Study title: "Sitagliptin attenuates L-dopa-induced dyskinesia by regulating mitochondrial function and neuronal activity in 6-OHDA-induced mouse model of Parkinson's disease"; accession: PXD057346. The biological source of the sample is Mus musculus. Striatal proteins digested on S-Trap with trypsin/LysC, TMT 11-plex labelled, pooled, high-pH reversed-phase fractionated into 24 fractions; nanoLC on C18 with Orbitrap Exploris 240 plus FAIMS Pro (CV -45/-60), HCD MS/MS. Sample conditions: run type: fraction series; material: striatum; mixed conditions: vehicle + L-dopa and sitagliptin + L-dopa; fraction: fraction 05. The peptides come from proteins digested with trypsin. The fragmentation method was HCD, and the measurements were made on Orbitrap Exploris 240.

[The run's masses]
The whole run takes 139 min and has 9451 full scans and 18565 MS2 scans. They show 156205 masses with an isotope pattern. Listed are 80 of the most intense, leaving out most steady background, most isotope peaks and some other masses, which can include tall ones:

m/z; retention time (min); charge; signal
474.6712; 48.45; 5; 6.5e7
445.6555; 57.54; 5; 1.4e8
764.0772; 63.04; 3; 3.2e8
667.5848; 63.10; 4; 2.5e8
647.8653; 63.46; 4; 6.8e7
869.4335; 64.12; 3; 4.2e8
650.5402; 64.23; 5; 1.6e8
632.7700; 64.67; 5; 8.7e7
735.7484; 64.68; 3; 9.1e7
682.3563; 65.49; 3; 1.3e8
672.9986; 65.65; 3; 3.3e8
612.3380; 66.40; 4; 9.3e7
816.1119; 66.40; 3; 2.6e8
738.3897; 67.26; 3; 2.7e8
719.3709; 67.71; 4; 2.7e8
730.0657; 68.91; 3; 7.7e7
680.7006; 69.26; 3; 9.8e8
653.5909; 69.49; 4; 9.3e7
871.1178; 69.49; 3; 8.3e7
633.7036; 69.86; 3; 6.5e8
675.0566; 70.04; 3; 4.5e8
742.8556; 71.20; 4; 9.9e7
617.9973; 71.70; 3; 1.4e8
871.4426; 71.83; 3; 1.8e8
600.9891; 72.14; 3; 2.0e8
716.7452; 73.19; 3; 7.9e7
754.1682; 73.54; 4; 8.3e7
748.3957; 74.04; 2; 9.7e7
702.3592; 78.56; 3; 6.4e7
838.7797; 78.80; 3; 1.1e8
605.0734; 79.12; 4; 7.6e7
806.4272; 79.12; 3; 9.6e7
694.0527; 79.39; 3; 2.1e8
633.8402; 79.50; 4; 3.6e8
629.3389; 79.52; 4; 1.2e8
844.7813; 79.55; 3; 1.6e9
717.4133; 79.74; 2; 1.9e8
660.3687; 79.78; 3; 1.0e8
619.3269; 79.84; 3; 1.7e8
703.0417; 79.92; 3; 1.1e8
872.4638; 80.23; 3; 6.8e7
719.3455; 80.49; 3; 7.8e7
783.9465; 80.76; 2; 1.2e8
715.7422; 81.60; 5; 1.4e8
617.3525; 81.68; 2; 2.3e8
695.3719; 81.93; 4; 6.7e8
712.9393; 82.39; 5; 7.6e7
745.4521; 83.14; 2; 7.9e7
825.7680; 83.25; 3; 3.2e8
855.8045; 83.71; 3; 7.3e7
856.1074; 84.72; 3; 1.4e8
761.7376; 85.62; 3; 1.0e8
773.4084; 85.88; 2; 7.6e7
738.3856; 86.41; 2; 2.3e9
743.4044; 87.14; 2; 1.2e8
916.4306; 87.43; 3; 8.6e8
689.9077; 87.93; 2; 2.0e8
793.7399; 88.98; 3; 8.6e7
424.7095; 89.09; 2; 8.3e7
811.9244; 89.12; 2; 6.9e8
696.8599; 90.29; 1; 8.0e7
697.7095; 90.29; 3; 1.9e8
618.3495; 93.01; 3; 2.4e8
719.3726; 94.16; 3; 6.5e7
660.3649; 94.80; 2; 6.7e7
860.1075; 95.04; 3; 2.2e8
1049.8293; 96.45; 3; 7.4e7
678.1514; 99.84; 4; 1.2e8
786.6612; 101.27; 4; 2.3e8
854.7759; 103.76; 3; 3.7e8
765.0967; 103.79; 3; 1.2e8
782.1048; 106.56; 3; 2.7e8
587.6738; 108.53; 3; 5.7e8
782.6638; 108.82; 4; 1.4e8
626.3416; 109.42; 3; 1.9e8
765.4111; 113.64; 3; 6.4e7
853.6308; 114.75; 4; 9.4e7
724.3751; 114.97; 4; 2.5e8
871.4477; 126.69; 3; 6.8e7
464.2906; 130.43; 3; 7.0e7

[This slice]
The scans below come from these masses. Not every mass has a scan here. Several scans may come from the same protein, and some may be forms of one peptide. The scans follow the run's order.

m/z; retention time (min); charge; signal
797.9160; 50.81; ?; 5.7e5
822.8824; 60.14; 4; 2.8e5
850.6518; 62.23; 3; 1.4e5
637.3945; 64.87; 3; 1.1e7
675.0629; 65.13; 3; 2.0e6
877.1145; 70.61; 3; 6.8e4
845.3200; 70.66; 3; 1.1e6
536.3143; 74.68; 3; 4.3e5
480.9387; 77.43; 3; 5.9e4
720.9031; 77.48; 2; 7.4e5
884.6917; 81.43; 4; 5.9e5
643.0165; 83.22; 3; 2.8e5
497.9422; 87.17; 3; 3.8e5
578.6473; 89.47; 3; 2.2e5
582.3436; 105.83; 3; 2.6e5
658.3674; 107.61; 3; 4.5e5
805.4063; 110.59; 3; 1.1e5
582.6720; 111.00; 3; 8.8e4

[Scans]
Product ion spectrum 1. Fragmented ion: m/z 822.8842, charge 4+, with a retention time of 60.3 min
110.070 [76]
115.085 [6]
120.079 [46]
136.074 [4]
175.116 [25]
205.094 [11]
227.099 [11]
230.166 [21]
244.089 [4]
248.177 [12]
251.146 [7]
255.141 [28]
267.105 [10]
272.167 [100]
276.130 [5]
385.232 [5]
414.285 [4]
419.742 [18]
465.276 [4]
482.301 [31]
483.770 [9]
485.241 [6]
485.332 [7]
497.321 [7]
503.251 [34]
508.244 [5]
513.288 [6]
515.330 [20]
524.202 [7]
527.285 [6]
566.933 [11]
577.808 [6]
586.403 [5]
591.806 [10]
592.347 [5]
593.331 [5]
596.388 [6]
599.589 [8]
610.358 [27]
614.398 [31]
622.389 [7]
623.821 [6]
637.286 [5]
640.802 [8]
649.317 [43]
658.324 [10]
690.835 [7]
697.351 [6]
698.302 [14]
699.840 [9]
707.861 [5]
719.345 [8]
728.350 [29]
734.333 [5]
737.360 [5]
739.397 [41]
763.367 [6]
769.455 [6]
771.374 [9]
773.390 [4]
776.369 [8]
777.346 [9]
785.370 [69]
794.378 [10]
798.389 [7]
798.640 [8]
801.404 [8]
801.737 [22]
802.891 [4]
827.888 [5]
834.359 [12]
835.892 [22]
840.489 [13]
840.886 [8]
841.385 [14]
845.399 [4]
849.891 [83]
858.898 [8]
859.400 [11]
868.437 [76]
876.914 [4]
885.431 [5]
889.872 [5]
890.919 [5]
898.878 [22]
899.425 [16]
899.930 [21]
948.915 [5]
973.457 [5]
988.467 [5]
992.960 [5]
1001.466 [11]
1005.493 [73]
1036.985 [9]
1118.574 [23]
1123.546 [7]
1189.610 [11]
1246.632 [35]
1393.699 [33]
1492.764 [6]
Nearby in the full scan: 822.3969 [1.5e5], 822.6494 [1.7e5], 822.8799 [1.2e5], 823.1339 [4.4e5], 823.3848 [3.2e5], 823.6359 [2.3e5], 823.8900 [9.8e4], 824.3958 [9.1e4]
Peptide: [+229.1629]-VRHFS[+79.9663]QSEDTGNEVFGALHEEQPLPR (almost certain, 99%)
From: Ral GTPase-activating protein subunit alpha-1 (Ralgapa1, Q6GYP7)
Fragment ions:
- 110.070: immonium H
- 120.079: immonium F
- 175.116: y1
- 205.094: int FG
- 230.166: whole tag
- 244.089: int NE
- 251.146: int LH
- 255.141: y2-NH3
- 267.105: int HE
- 272.167: y2
- 276.130: int FGA
- 385.232: b4 2+
- 419.742: b5-H3PO4 2+
- 465.276: y4-NH3
- 482.301: y4
- 483.770: b6-H3PO4 2+
- 485.332: b2
- 503.251: y8 2+
- 524.202: int HEEQ
- 527.285: b7-H3PO4 2+
- 591.806: b8-H3PO4 2+
- 593.331: y5-NH3
- 599.589: b13 3+
- 610.358: y5
- 622.389: b3
- 623.821: y11 2+
- 649.317: b9-H3PO4 2+
- 697.351: y12 2+
- 698.302: b9 2+
- 699.840: b10-H3PO4 2+
- 728.350: b11-H3PO4 2+
- 739.397: y6
- 769.455: b4
- 777.346: b11 2+
- 785.370: b12-H3PO4 2+
- 798.389: p-H3PO4 4+
- 798.640: p-H3PO4 4+ 13C
- 802.891: y14-NH3 2+
- 834.359: b12 2+
- 849.891: b13-H3PO4 2+
- 868.437: y7
- 889.872: b13-H2O 2+
- 898.878: b13 2+
- 899.425: b14-H3PO4 2+
- 899.930: b14-H3PO4 2+ 13C
- 988.467: y8-NH3
- 1001.466: b16-H3PO4 2+
- 1005.493: y8
- 1036.985: b17-H3PO4 2+
- 1118.574: y9
- 1189.610: y10
- 1246.632: y11
- 1393.699: y12
- 1492.764: y13

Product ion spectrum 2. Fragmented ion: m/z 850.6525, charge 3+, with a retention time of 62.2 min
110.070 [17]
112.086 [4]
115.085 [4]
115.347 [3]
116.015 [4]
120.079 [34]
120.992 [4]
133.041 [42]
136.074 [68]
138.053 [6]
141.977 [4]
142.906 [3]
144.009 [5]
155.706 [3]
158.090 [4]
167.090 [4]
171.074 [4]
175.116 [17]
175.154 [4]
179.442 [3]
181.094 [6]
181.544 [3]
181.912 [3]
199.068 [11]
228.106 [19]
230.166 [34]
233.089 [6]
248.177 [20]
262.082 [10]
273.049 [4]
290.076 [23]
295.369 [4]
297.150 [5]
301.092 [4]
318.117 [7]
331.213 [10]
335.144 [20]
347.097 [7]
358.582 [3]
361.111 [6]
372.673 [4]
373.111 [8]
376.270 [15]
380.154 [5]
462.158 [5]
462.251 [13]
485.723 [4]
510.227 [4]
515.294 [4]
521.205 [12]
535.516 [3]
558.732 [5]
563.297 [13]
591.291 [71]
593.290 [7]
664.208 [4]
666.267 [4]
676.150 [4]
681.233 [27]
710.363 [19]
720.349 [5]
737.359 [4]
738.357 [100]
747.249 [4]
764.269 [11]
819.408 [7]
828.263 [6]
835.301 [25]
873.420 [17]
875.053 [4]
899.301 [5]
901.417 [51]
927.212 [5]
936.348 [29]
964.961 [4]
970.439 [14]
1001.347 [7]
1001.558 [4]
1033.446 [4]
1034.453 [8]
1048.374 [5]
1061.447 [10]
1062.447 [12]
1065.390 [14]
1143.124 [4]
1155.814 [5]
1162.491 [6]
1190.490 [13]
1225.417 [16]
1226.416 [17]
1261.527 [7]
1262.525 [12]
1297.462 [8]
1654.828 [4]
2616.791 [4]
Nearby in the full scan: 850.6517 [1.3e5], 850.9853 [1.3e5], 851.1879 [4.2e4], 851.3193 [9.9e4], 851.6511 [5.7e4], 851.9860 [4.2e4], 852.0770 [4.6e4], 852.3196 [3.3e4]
Peptide: [+229.1629]-TMEFYC[+57.0215]EAC[+57.0215]ETAM[+15.9949]C[+57.0215]GEC[+57.0215]R (almost certain, 99%)
From: Tripartite motif-containing protein 3 (Trim3, Q9R1R2)
Fragment ions:
- 112.086: immonium R-NH3
- 120.079: immonium F
- 133.041: immonium C(cam)
- 136.074: immonium Y
- 158.090: y1-NH3
- 175.116: y1
- 230.166: whole tag
- 262.082: int C[+57.0215]E-CO
- 290.076: int C[+57.0215]E
- 318.117: y2-NH3
- 331.213: b1
- 335.144: y2
- 347.097: int C[+57.0215]GE
- 361.111: int C[+57.0215]EA
- 462.158: int AC[+57.0215]ET
- 462.251: b2
- 521.205: y4
- 563.297: a3
- 591.291: b3
- 664.208: y5-NH3
- 681.233: y5
- 710.363: a4
- 720.349: b4-H2O
- 738.357: b4
- 764.269: y6-CH4SO
- 828.263: y6
- 835.301: y7-CH4SO
- 873.420: a5
- 899.301: y7
- 901.417: b5
- 936.348: y8-CH4SO
- 1033.446: a6
- 1061.447: b6
- 1062.447: b6 13C
- 1065.390: y9-CH4SO
- 1162.491: a7
- 1190.490: b7
- 1225.417: y10-CH4SO
- 1226.416: y10-CH4SO 13C
- 1261.527: b8

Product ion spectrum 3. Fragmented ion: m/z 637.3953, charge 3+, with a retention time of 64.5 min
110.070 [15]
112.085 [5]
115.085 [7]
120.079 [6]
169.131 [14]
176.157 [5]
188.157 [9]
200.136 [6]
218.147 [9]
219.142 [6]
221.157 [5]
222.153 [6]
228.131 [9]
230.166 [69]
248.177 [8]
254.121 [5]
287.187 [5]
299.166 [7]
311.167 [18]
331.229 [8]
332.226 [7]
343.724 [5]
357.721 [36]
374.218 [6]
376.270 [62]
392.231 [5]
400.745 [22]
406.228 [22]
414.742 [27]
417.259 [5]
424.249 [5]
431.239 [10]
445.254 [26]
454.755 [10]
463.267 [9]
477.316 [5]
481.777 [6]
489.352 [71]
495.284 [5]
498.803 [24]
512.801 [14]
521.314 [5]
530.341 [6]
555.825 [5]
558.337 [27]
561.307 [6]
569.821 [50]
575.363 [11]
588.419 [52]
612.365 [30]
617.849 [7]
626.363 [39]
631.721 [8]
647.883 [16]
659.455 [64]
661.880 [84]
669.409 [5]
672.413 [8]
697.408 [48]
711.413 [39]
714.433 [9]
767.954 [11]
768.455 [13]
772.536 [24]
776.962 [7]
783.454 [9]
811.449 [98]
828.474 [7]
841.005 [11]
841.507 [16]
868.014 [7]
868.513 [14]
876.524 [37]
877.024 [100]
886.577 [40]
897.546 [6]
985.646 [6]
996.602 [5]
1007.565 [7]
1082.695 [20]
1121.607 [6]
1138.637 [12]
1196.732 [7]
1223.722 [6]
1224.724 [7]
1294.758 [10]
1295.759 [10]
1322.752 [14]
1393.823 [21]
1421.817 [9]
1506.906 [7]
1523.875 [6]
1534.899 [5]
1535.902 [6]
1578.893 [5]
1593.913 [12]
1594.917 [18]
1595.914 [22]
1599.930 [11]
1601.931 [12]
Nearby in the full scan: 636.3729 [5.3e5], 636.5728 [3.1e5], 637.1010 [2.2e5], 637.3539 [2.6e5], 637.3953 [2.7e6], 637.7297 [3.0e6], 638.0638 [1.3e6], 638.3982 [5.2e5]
Peptide: [+229.1629]-GSALRNPVNLAVLK[+229.1629] (almost certain, 99%)
From: a variant or close relative of Glutamate receptor 1 (Gria1, P23818)
Fragment ions:
- 112.085: immonium R-NH3
- 200.136: int NL-CO
- 228.131: int NL
- 230.166: whole tag
- 287.187: b1
- 299.166: int NLA
- 311.167: int NPV
- 357.721: b5 2+
- 374.218: b2
- 376.270: y1
- 406.228: b6-NH3 2+
- 414.742: b6 2+
- 417.259: a3
- 424.249: int PVNL
- 445.254: b3
- 454.755: b7-NH3 2+
- 463.267: b7 2+
- 489.352: y2
- 495.284: int PVNLA
- 512.801: b8 2+
- 530.341: a4
- 558.337: b4
- 561.307: b9-NH3 2+
- 569.821: b9 2+
- 588.419: y3
- 617.849: b10-NH3 2+
- 626.363: b10 2+
- 631.721: p-NH3 3+
- 659.455: y4
- 661.880: b11 2+
- 697.408: b5-NH3
- 711.413: b12 2+
- 714.433: b5
- 767.954: b13 2+
- 768.455: b13 2+ 13C
- 772.536: y5
- 811.449: b6-NH3
- 828.474: b6
- 886.577: y6
- 985.646: y7
- 1007.565: b8-NH3
- 1082.695: y8
- 1121.607: b9-NH3
- 1138.637: b9
- 1196.732: y9
- 1294.758: a11
- 1295.759: a11 13C
- 1322.752: b11
- 1393.823: a12
- 1421.817: b12
- 1506.906: a13
- 1534.899: b13
- 1535.902: b13 13C

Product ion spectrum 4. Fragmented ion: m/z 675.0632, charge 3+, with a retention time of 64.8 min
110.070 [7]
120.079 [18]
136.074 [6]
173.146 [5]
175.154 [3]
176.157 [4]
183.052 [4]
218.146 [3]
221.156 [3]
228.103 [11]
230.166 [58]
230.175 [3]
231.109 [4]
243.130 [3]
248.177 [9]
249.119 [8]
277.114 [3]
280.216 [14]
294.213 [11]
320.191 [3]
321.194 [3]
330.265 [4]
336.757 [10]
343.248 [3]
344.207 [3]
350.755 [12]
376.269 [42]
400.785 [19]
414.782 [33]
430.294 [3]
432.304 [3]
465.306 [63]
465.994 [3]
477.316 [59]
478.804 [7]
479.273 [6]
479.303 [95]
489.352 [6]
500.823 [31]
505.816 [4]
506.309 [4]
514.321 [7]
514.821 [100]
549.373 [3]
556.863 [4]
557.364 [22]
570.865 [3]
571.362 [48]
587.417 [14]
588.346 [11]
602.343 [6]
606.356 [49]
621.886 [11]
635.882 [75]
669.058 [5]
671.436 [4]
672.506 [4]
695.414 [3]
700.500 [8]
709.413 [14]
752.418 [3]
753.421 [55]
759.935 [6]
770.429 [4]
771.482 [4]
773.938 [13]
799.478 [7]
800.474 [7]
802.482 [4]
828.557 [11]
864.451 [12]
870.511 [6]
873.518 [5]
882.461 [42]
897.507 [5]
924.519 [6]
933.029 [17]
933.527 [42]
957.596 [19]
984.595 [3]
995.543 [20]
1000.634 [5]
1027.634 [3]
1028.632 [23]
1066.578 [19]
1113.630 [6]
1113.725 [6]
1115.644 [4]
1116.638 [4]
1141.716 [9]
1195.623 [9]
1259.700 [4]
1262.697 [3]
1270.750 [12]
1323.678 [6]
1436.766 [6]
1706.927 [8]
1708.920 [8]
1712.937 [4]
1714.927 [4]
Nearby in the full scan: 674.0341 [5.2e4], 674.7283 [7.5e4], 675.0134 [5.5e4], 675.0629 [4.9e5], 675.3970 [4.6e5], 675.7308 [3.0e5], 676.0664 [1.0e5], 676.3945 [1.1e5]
Peptide: [+229.1629]-K[+229.1629]LQEALEFETK[+229.1629] (almost certain, 99%)
From: Dachshund homolog 1 (Dach1, Q9QYB2)
Fragment ions:
- 120.079: immonium F
- 230.166: whole tag
- 243.130: int LE
- 249.119: int EF-CO
- 277.114: int EF
- 294.213: b1 2+
- 350.755: b2 2+
- 376.269: y1
- 414.782: b3 2+
- 477.316: y2
- 479.303: b4 2+
- 505.816: b5-H2O 2+
- 506.309: b5-NH3 2+
- 514.821: b5 2+
- 571.362: b6 2+
- 587.417: b1
- 588.346: y3-H2O
- 606.356: y3
- 635.882: b7 2+
- 669.058: p-H2O 3+
- 672.506: a2
- 700.500: b2
- 709.413: b8 2+
- 753.421: y4
- 773.938: b9 2+
- 828.557: b3
- 864.451: y5-H2O
- 882.461: y5
- 957.596: b4
- 995.543: y6
- 1000.634: a5
- 1028.632: b5
- 1066.578: y7
- 1113.725: a6
- 1141.716: b6
- 1195.623: y8
- 1270.750: b7
- 1323.678: y9
- 1436.766: y10

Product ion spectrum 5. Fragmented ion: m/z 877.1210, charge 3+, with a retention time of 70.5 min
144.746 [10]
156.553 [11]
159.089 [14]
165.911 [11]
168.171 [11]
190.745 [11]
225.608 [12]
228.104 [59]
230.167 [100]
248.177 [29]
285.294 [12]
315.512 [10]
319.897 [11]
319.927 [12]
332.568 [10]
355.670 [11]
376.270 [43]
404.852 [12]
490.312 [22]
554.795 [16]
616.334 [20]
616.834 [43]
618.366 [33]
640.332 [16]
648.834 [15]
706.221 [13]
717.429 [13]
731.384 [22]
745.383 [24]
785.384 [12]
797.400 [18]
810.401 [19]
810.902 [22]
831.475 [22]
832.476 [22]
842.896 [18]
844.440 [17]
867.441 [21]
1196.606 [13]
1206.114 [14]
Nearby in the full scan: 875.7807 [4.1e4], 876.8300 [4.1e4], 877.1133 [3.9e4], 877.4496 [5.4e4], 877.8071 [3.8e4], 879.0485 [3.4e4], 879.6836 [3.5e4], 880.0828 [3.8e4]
Peptide: not identified

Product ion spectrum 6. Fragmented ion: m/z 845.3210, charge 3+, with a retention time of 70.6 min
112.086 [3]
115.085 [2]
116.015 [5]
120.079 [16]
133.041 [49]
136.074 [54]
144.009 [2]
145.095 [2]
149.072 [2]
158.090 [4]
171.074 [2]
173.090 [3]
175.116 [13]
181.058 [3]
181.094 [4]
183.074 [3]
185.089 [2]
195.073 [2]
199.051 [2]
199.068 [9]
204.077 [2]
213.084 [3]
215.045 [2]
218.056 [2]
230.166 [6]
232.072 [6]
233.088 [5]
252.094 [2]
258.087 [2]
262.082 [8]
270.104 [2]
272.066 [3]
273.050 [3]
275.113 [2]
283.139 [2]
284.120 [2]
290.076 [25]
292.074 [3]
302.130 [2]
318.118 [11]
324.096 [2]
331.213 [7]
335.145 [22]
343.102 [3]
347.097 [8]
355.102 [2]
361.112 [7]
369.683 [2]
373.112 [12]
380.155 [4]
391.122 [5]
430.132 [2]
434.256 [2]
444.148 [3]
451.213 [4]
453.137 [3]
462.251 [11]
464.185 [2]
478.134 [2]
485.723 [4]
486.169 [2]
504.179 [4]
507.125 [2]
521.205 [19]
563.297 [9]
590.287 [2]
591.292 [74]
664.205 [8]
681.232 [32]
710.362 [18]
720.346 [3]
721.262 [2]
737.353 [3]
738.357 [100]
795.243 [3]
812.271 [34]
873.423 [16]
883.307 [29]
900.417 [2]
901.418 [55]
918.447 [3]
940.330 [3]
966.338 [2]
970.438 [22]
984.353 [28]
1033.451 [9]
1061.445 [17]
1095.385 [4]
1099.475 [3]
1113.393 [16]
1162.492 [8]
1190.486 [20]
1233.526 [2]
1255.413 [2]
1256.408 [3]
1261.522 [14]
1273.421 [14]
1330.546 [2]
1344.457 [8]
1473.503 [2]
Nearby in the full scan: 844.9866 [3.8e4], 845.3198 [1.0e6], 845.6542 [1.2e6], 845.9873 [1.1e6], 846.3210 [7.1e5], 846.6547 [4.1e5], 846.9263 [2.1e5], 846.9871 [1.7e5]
Relative to scan 2, the neutral mass is about 15.99 Da lighter. Recurring here: scan 2's b5, b6, b7, b8, y1, y2, y4 and y5. Shifted by that mass: that scan's y6 to 812.271, y7 to 883.307.
Peptide: [+229.1629]-TMEFYC[+57.0215]EAC[+57.0215]ETAMC[+57.0215]GEC[+57.0215]R (almost certain, 99%)
From: Tripartite motif-containing protein 3 (Trim3, Q9R1R2)
Fragment ions:
- 112.086: immonium R-NH3
- 120.079: immonium F
- 133.041: immonium C(cam)
- 136.074: immonium Y
- 145.095: int TA-CO
- 158.090: y1-NH3
- 173.090: int TA
- 175.116: y1
- 204.077: int AC[+57.0215]-CO
- 218.056: int C[+57.0215]G
- 230.166: whole tag
- 232.072: int AC[+57.0215]
- 262.082: int C[+57.0215]E-CO
- 272.066: int C[+57.0215]E-H2O
- 284.120: int ETA-H2O
- 290.076: int C[+57.0215]E
- 292.074: int MC[+57.0215]
- 302.130: int ETA
- 318.118: y2-NH3
- 324.096: int YC[+57.0215]
- 331.213: b1
- 335.145: y2
- 343.102: int C[+57.0215]EA-H2O
- 347.097: int C[+57.0215]GE
- 361.112: int C[+57.0215]EA
- 373.112: int C[+57.0215]ET-H2O
- 391.122: int C[+57.0215]ET
- 434.256: a2
- 453.137: int YC[+57.0215]E
- 462.251: b2
- 464.185: y3
- 478.134: int MC[+57.0215]GE
- 504.179: y4-NH3
- 507.125: int C[+57.0215]GEC[+57.0215]
- 521.205: y4
- 563.297: a3
- 591.292: b3
- 664.205: y5-NH3
- 681.232: y5
- 710.362: a4
- 720.346: b4-H2O
- 738.357: b4
- 795.243: y6-NH3
- 812.271: y6
- 873.423: a5
- 883.307: y7
- 901.418: b5
- 966.338: y8-H2O
- 984.353: y8
- 1033.451: a6
- 1061.445: b6
- 1095.385: y9-H2O
- 1113.393: y9
- 1162.492: a7
- 1190.486: b7
- 1233.526: a8
- 1255.413: y10-H2O
- 1256.408: y10-H2O 13C
- 1261.522: b8
- 1273.421: y10
- 1344.457: y11
- 1473.503: y12

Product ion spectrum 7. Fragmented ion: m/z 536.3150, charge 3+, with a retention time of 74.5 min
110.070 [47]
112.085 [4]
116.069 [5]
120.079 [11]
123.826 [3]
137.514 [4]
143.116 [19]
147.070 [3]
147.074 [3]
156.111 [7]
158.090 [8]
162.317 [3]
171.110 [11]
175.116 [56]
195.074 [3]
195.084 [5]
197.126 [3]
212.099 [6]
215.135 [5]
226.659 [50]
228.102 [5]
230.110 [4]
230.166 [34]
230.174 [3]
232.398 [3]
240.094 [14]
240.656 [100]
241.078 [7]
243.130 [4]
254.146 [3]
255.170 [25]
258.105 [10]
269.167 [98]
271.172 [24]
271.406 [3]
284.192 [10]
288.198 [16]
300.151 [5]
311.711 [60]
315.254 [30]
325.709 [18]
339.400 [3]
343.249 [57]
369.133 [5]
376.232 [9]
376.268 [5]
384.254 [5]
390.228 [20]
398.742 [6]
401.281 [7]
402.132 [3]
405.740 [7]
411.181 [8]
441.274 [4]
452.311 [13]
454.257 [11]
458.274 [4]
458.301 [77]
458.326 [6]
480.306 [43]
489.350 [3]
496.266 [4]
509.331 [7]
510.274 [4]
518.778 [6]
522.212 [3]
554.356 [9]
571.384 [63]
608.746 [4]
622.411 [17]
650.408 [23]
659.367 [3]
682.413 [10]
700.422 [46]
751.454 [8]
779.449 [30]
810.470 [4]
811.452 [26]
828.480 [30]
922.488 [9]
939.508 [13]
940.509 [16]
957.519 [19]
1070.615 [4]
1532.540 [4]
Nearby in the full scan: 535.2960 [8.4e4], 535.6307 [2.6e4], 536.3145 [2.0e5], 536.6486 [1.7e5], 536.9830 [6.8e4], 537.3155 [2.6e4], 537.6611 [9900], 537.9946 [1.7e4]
Peptide: [+229.1629]-IHGLEQELGLLR (almost certain, 99%)
From: 5-azacytidine-induced protein 2 (Azi2, Q9QYP6)
Fragment ions:
- 110.070: immonium H
- 112.085: immonium R-NH3
- 143.116: int GL-CO
- 158.090: y1-NH3
- 171.110: int GL
- 175.116: y1
- 195.084: int HG
- 215.135: int LE-CO
- 230.110: int EQ-CO
- 230.166: whole tag
- 240.094: int EQ-H2O
- 240.656: b2 2+
- 243.130: int LE
- 258.105: int EQ
- 269.167: b3 2+
- 271.172: y2-NH3
- 284.192: int LGL
- 288.198: y2
- 300.151: int GLE
- 315.254: a1
- 325.709: b4 2+
- 343.249: b1
- 384.254: y3-NH3
- 390.228: b5 2+
- 401.281: y3
- 405.740: y7-H2O 2+
- 441.274: y4-NH3
- 452.311: a2
- 454.257: b6 2+
- 458.301: y4
- 480.306: b2
- 509.331: a3
- 518.778: b7 2+
- 554.356: y5-NH3
- 571.384: y5
- 622.411: a4
- 650.408: b4
- 682.413: y6-H2O
- 700.422: y6
- 751.454: a5
- 779.449: b5
- 810.470: y7-H2O
- 811.452: y7-NH3
- 828.480: y7
- 939.508: y8-H2O
- 957.519: y8

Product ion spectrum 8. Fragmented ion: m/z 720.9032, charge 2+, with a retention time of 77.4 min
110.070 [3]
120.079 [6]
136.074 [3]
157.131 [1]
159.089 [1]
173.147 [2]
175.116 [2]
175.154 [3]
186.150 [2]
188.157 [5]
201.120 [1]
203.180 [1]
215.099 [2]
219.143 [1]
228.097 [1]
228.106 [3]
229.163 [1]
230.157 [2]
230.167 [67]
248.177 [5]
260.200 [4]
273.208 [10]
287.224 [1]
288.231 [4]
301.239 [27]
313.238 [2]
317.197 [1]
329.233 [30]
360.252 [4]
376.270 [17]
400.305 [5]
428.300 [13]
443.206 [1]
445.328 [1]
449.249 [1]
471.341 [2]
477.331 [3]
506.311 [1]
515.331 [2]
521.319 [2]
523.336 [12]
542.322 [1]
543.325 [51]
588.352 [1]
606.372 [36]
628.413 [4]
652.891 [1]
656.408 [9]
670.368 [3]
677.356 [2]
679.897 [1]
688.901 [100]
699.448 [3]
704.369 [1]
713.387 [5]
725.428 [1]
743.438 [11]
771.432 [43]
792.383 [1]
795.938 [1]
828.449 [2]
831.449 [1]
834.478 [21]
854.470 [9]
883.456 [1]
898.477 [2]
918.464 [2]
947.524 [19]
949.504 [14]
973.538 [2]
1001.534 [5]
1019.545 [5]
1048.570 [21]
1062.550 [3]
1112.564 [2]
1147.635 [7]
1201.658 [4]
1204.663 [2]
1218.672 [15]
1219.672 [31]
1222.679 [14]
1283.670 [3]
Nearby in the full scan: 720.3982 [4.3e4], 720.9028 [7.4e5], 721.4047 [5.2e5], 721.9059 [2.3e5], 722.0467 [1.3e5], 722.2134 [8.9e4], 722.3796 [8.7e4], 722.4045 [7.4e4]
Peptide: [+229.1629]-VVDLDM[+15.9949]FK[+229.1629] (almost certain, 99%)
From: Prolyl endopeptidase-like (Prepl, Q8C167)
Fragment ions:
- 120.079: immonium F
- 230.167: whole tag
- 301.239: a1
- 329.233: b1
- 376.270: y1
- 400.305: a2
- 428.300: b2
- 443.206: int VDLD
- 506.311: y2-NH3
- 515.331: a3
- 523.336: y2
- 543.325: b3
- 606.372: y3-CH4SO
- 628.413: a4
- 656.408: b4
- 670.368: y3
- 688.901: p-CH4SO 2+
- 743.438: a5
- 771.432: b5
- 834.478: y5-CH4SO
- 854.470: b6-CH4SO
- 898.477: y5
- 918.464: b6
- 949.504: y6-CH4SO
- 1001.534: b7-CH4SO
- 1048.570: y7-CH4SO
- 1112.564: y7

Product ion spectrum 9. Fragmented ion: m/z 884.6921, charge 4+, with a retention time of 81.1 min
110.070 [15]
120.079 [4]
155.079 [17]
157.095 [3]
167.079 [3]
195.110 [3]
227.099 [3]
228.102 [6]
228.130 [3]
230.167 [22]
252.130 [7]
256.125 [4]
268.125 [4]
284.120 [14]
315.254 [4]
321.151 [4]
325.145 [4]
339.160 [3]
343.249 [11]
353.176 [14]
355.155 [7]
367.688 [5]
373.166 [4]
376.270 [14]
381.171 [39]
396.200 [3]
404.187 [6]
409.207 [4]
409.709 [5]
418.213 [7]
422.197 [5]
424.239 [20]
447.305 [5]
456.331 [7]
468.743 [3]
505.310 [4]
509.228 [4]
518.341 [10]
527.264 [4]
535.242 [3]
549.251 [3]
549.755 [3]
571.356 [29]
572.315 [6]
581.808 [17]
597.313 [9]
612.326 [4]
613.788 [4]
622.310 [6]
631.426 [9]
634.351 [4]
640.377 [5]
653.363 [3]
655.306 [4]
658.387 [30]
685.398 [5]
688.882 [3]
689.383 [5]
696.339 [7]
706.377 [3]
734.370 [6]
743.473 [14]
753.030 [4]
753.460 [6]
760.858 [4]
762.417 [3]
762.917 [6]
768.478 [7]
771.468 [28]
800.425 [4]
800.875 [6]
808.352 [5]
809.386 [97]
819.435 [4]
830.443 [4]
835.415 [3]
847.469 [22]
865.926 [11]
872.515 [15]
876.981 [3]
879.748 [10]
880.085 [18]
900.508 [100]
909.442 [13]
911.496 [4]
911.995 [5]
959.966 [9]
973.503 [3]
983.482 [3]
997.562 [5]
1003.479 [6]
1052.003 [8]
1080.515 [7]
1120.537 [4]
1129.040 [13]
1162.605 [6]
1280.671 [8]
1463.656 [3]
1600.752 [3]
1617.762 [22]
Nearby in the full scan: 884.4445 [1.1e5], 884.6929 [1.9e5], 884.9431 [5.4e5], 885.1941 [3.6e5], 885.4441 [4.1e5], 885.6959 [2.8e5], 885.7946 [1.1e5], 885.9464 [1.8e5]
Peptide: [+229.1629]-GYFHTFAGDTC[+57.0215]QVALNFANEEEAK[+229.1629]K[+229.1629] at M+1 (highly likely, 85%); else anything else (less likely, 15%)
From: Actin nucleation-promoting factor WASL (Wasl, Q91YD9)
Fragment ions:
- 110.070: immonium H
- 120.079: immonium F
- 230.167: whole tag
- 367.688: b4 2+
- 376.270: y1
- 409.207: b5-H2O 2+
- 409.709: b5-H2O 2+ 13C
- 418.213: b5 2+
- 527.264: b7 2+
- 597.313: b3
- 653.363: y7 2+
- 688.882: y8 2+
- 689.383: y8 2+ 13C
- 706.377: a4
- 734.370: b4
- 762.417: y9 2+
- 762.917: y9 2+ 13C
- 819.435: y10 2+
- 835.415: b5
- 911.496: y12 2+
- 911.995: y12 2+ 13C

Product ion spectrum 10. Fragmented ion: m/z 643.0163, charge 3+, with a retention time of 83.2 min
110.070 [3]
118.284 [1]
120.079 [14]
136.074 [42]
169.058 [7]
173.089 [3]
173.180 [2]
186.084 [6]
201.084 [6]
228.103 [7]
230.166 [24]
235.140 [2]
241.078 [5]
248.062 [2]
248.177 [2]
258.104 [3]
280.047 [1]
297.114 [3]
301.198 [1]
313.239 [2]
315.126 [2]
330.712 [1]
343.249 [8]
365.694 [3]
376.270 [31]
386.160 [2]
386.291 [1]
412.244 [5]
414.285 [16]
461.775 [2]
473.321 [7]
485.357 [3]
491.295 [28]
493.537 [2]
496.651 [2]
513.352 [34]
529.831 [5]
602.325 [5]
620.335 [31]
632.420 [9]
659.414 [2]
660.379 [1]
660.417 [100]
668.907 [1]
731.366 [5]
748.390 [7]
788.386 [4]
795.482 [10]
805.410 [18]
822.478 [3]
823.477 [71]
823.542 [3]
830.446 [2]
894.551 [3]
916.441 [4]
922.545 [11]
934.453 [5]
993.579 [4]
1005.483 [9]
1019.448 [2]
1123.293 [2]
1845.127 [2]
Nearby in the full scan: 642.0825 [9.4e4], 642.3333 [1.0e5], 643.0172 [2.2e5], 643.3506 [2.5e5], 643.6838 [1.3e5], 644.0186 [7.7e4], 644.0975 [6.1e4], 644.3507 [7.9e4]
Peptide: [+229.1629]-IAVFYVAEGQEDK[+229.1629] (almost certain, 99%)
From: Ral GTPase-activating protein subunit alpha-1 (Ralgapa1, Q6GYP7)
Fragment ions:
- 120.079: immonium F
- 136.074: immonium Y
- 173.089: int AE-CO
- 186.084: int GQ
- 201.084: int AE
- 230.166: whole tag
- 258.104: int QE
- 297.114: int EGQ-H2O
- 315.126: int EGQ
- 343.249: b1
- 365.694: y4-H2O 2+
- 376.270: y1
- 386.160: int AEGQ
- 386.291: a2
- 414.285: b2
- 485.357: a3
- 491.295: y2
- 513.352: b3
- 602.325: y3-H2O
- 620.335: y3
- 632.420: a4
- 660.417: b4
- 731.366: y4-NH3
- 748.390: y4
- 788.386: y5-NH3
- 795.482: a5
- 805.410: y5
- 823.477: b5
- 894.551: a6
- 916.441: y6-H2O
- 922.545: b6
- 934.453: y6
- 993.579: b7
- 1005.483: y7

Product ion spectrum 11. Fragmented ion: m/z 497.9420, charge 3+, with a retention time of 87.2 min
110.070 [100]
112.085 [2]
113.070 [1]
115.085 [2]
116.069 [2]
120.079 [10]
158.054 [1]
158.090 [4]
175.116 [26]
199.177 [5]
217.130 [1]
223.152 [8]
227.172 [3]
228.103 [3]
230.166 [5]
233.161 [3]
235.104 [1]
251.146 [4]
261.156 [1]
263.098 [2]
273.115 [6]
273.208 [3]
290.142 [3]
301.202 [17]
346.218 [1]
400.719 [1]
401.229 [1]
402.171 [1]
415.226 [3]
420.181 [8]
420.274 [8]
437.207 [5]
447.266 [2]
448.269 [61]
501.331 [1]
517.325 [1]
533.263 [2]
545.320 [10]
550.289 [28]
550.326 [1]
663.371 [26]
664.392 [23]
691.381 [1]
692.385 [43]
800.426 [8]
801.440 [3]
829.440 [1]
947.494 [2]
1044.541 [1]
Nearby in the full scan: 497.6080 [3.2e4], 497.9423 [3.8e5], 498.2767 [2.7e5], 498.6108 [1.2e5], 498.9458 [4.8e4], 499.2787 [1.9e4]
Peptide: [+229.1629]-AFPFHIIFDR (almost certain, 99%)
From: Guanylate cyclase soluble subunit beta-1 (Gucy1b1, O54865)
Fragment ions:
- 110.070: immonium H
- 112.085: immonium R-NH3
- 120.079: immonium F
- 158.090: y1-NH3
- 175.116: y1
- 199.177: int II-CO
- 223.152: int HI-CO
- 227.172: int II
- 230.166: whole tag
- 233.161: int IF-CO
- 235.104: int FD-CO
- 251.146: int HI
- 261.156: int IF
- 263.098: int FD
- 273.115: y2-NH3
- 273.208: a1
- 290.142: y2
- 301.202: b1
- 400.719: y6 2+
- 415.226: b5 2+
- 420.181: y3-NH3
- 420.274: a2
- 437.207: y3
- 448.269: b2
- 517.325: a3
- 533.263: y4-NH3
- 545.320: b3
- 550.289: y4
- 663.371: y5
- 664.392: a4
- 692.385: b4
- 800.426: y6
- 829.440: b5
- 947.494: y7
- 1044.541: y8

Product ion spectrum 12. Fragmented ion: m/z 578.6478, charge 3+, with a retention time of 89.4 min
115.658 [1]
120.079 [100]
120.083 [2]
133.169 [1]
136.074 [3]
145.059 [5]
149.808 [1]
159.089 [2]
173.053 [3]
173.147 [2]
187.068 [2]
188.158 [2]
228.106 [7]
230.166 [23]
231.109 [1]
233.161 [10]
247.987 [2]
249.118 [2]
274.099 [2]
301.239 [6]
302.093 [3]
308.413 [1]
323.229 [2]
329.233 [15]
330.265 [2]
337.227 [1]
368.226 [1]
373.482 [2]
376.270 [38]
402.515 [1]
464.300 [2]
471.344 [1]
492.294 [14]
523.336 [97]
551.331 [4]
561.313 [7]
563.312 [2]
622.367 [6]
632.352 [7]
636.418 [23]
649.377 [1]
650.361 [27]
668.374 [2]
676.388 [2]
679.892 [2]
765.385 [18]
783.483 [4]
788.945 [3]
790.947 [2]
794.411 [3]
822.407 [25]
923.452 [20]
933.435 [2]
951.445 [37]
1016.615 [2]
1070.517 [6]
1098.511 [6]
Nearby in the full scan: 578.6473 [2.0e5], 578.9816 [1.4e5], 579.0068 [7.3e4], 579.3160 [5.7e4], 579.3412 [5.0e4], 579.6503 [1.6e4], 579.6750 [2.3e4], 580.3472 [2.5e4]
Peptide: [+229.1629]-VYSADGEFLFK[+229.1629] (almost certain, 99%)
From: Tripartite motif-containing protein 3 (Trim3, Q9R1R2)
Fragment ions:
- 120.079: immonium F
- 136.074: immonium Y
- 145.059: int DG-CO
- 173.053: int DG
- 187.068: int AD
- 230.166: whole tag
- 274.099: int SAD
- 301.239: a1
- 302.093: int DGE
- 329.233: b1
- 376.270: y1
- 464.300: a2
- 492.294: b2
- 523.336: y2
- 551.331: a3
- 561.313: b3-H2O
- 622.367: a4
- 632.352: b4-H2O
- 636.418: y3
- 650.361: b4
- 765.385: b5
- 783.483: y4
- 794.411: a6
- 822.407: b6
- 923.452: a7
- 933.435: b7-H2O
- 951.445: b7
- 1070.517: a8
- 1098.511: b8

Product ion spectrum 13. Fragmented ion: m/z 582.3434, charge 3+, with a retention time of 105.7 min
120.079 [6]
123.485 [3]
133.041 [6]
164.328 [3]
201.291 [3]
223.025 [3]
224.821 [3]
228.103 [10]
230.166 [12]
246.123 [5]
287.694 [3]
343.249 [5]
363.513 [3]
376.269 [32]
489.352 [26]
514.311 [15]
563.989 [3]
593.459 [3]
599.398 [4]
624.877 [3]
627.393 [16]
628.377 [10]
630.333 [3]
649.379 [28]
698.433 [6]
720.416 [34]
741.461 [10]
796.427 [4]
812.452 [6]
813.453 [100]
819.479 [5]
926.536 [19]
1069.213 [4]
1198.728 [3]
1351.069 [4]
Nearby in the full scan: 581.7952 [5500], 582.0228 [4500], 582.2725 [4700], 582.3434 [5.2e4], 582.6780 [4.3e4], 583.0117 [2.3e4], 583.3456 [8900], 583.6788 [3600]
Peptide: [+229.1629]-LNGLADLVAC[+57.0215]IK[+229.1629] (almost certain, 99%)
From: Prolyl endopeptidase-like (Prepl, Q8C167)
Fragment ions:
- 133.041: immonium C(cam)
- 230.166: whole tag
- 343.249: b1
- 376.269: y1
- 489.352: y2
- 514.311: b3
- 599.398: a4
- 627.393: b4
- 649.379: y3
- 698.433: b5
- 720.416: y4
- 796.427: b6-NH3
- 813.453: b6
- 819.479: y5
- 926.536: b7

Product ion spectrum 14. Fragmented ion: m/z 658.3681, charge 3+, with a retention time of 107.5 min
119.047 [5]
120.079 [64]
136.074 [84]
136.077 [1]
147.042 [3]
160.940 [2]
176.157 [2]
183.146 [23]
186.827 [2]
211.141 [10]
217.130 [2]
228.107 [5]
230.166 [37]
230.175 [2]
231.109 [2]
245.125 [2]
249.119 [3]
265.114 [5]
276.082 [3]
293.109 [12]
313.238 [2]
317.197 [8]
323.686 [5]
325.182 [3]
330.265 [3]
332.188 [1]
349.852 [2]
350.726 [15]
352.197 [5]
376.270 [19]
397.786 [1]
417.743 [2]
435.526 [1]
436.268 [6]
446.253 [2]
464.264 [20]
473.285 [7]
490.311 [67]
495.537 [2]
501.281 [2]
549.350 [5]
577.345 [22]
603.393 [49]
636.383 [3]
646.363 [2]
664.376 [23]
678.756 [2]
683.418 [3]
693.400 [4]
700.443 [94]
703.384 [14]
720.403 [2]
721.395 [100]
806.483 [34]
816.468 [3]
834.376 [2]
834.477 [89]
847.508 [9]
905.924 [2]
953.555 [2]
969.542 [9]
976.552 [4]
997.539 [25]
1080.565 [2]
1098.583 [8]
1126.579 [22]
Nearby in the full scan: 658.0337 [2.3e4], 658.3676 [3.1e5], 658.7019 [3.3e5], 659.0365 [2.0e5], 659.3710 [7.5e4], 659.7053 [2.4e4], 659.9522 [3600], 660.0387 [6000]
Peptide: [+229.1629]-SFLSGLYEFPLNK[+229.1629] (almost certain, 99%)
From: tRNA (adenine(58)-N(1))-methyltransferase non-catalytic subunit TRM6 (Trmt6, Q8CE96)
Fragment ions:
- 120.079: immonium F
- 136.074: immonium Y
- 183.146: int PL-CO
- 211.141: int PL
- 217.130: int FP-CO
- 230.166: whole tag
- 245.125: int FP
- 265.114: int YE-CO
- 293.109: int YE
- 317.197: b1
- 325.182: int PLN
- 350.726: y4 2+
- 376.270: y1
- 436.268: a2
- 446.253: b2-H2O
- 464.264: b2
- 473.285: y2-NH3
- 490.311: y2
- 549.350: a3
- 577.345: b3
- 603.393: y3
- 636.383: a4
- 646.363: b4-H2O
- 664.376: b4
- 683.418: y4-NH3
- 693.400: a5
- 700.443: y4
- 703.384: b5-H2O
- 721.395: b5
- 806.483: a6
- 816.468: b6-H2O
- 834.477: b6
- 847.508: y5
- 969.542: a7
- 976.552: y6
- 997.539: b7
- 1098.583: a8
- 1126.579: b8

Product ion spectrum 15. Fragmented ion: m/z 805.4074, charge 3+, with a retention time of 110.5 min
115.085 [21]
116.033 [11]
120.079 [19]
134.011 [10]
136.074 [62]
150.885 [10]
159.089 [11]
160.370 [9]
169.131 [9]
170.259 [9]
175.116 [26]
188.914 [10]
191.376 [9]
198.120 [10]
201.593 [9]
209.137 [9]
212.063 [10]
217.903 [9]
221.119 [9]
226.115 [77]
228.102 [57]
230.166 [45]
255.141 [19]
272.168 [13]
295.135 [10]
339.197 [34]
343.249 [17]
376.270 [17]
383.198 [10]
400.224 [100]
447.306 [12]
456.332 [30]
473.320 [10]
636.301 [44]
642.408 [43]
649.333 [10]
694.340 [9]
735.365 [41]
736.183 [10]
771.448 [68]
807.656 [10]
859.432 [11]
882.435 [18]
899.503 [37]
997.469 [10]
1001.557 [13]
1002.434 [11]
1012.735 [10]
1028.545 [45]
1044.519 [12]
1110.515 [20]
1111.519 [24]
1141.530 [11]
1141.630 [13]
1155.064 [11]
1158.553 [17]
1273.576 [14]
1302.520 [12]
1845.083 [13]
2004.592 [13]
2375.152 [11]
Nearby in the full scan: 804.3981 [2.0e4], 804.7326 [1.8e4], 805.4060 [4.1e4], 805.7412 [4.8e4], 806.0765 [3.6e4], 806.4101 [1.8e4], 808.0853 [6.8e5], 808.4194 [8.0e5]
Peptide: [+229.1629]-LLWEQELYNNFVYNSPR (almost certain, 99%)
From: Actin nucleation-promoting factor WASL (Wasl, Q91YD9)
Fragment ions:
- 120.079: immonium F
- 136.074: immonium Y
- 159.089: immonium W
- 175.116: y1
- 230.166: whole tag
- 255.141: y2-NH3
- 272.168: y2
- 343.249: b1
- 456.332: b2
- 636.301: y5
- 642.408: b3
- 735.365: y6
- 771.448: b4
- 882.435: y7
- 899.503: b5
- 1028.545: b6
- 1110.515: y9
- 1111.519: y9 13C
- 1141.630: b7
- 1273.576: y10

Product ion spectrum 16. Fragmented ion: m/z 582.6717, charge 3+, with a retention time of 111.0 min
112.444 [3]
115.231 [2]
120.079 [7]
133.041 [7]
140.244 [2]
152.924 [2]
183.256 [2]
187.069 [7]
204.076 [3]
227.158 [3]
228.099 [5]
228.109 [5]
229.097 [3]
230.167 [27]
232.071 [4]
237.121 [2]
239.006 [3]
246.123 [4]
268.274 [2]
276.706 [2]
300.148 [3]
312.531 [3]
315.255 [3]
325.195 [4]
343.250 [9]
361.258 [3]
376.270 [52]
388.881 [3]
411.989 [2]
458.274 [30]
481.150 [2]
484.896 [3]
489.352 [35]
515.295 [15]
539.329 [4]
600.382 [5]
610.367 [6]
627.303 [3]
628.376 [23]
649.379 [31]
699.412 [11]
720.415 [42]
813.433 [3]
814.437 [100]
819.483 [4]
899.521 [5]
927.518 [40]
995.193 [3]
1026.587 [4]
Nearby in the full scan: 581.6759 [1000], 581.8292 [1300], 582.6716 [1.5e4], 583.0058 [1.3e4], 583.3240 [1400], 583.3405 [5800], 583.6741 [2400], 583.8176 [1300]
Against scan 13, this peptide measures about 0.98 Da heavier. Recurring here: scan 13's b1, y1, y2, y3, y4 and y5. Shifted by that mass: scan 13's b3 to 515.295, b4 to 628.376, b5 to 699.412, b6 to 814.437, b7 to 927.518.
Peptide: [+229.1629]-LN[+0.9840]GLADLVAC[+57.0215]IK[+229.1629] (almost certain, 99%)
From: Prolyl endopeptidase-like (Prepl, Q8C167)
Fragment ions:
- 133.041: immonium C(cam)
- 187.069: int AD
- 204.076: int AC[+57.0215]-CO
- 230.167: whole tag
- 232.071: int AC[+57.0215]
- 300.148: int LAD
- 315.255: a1
- 325.195: y3 2+
- 343.250: b1
- 376.270: y1
- 458.274: b2
- 489.352: y2
- 515.295: b3
- 600.382: a4
- 610.367: b4-H2O
- 628.376: b4
- 649.379: y3
- 699.412: b5
- 720.415: y4
- 814.437: b6
- 819.483: y5
- 899.521: a7
- 927.518: b7
- 1026.587: b8

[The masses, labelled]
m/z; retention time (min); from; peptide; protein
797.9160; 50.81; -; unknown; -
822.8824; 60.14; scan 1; [+229.1629]-VRHFS[+79.9663]QSEDTGNEVFGALHEEQPLPR; Ralgapa1
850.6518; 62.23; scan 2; [+229.1629]-TMEFYC[+57.0215]EAC[+57.0215]ETAM[+15.9949]C[+57.0215]GEC[+57.0215]R; Trim3
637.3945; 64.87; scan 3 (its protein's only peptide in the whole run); [+229.1629]-GSALRNPVNLAVLK[+229.1629]; a variant or close relative of Gria1 (rests on one peptide)
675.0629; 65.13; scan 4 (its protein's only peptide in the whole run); [+229.1629]-K[+229.1629]LQEALEFETK[+229.1629]; Dach1 (rests on one peptide)
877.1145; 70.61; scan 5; unknown; -
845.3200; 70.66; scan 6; [+229.1629]-TMEFYC[+57.0215]EAC[+57.0215]ETAMC[+57.0215]GEC[+57.0215]R; Trim3
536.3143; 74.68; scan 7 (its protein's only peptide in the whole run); [+229.1629]-IHGLEQELGLLR; Azi2 (rests on one peptide)
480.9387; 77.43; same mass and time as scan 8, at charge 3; [+229.1629]-VVDLDM[+15.9949]FK[+229.1629]; Prepl
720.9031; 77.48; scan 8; [+229.1629]-VVDLDM[+15.9949]FK[+229.1629]; Prepl
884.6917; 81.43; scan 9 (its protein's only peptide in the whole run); [+229.1629]-GYFHTFAGDTC[+57.0215]QVALNFANEEEAK[+229.1629]K[+229.1629] at M+1; Wasl (rests on one peptide)
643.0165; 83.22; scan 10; [+229.1629]-IAVFYVAEGQEDK[+229.1629]; Ralgapa1
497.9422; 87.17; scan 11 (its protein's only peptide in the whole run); [+229.1629]-AFPFHIIFDR; Gucy1b1 (rests on one peptide)
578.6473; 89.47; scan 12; [+229.1629]-VYSADGEFLFK[+229.1629]; Trim3
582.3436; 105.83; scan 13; [+229.1629]-LNGLADLVAC[+57.0215]IK[+229.1629]; Prepl
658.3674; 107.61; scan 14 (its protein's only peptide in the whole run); [+229.1629]-SFLSGLYEFPLNK[+229.1629]; Trmt6 (rests on one peptide)
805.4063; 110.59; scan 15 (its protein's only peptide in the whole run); [+229.1629]-LLWEQELYNNFVYNSPR; Wasl (rests on one peptide)
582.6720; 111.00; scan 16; [+229.1629]-LN[+0.9840]GLADLVAC[+57.0215]IK[+229.1629]; Prepl

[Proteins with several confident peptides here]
- Scans 1 and 10: 2 peptides of Ral GTPase-activating protein subunit alpha-1 (Ralgapa1, Q6GYP7). These scans cover residues 768-793 and 1809-1821 of its 2035 residues.
- Scans 2, 6 and 12: 2 peptides of Tripartite motif-containing protein 3 (Trim3, Q9R1R2). These scans cover residues 122-139 and 648-658 of its 744 residues.
- Scans 8, 13 and 16: 2 peptides of Prolyl endopeptidase-like (Prepl, Q8C167). These scans cover residues 347-354 and 527-538 of its 725 residues.
- Scans 9 and 15: 2 peptides of Actin nucleation-promoting factor WASL (Wasl, Q91YD9). These scans cover residues 85-126 of its 501 residues.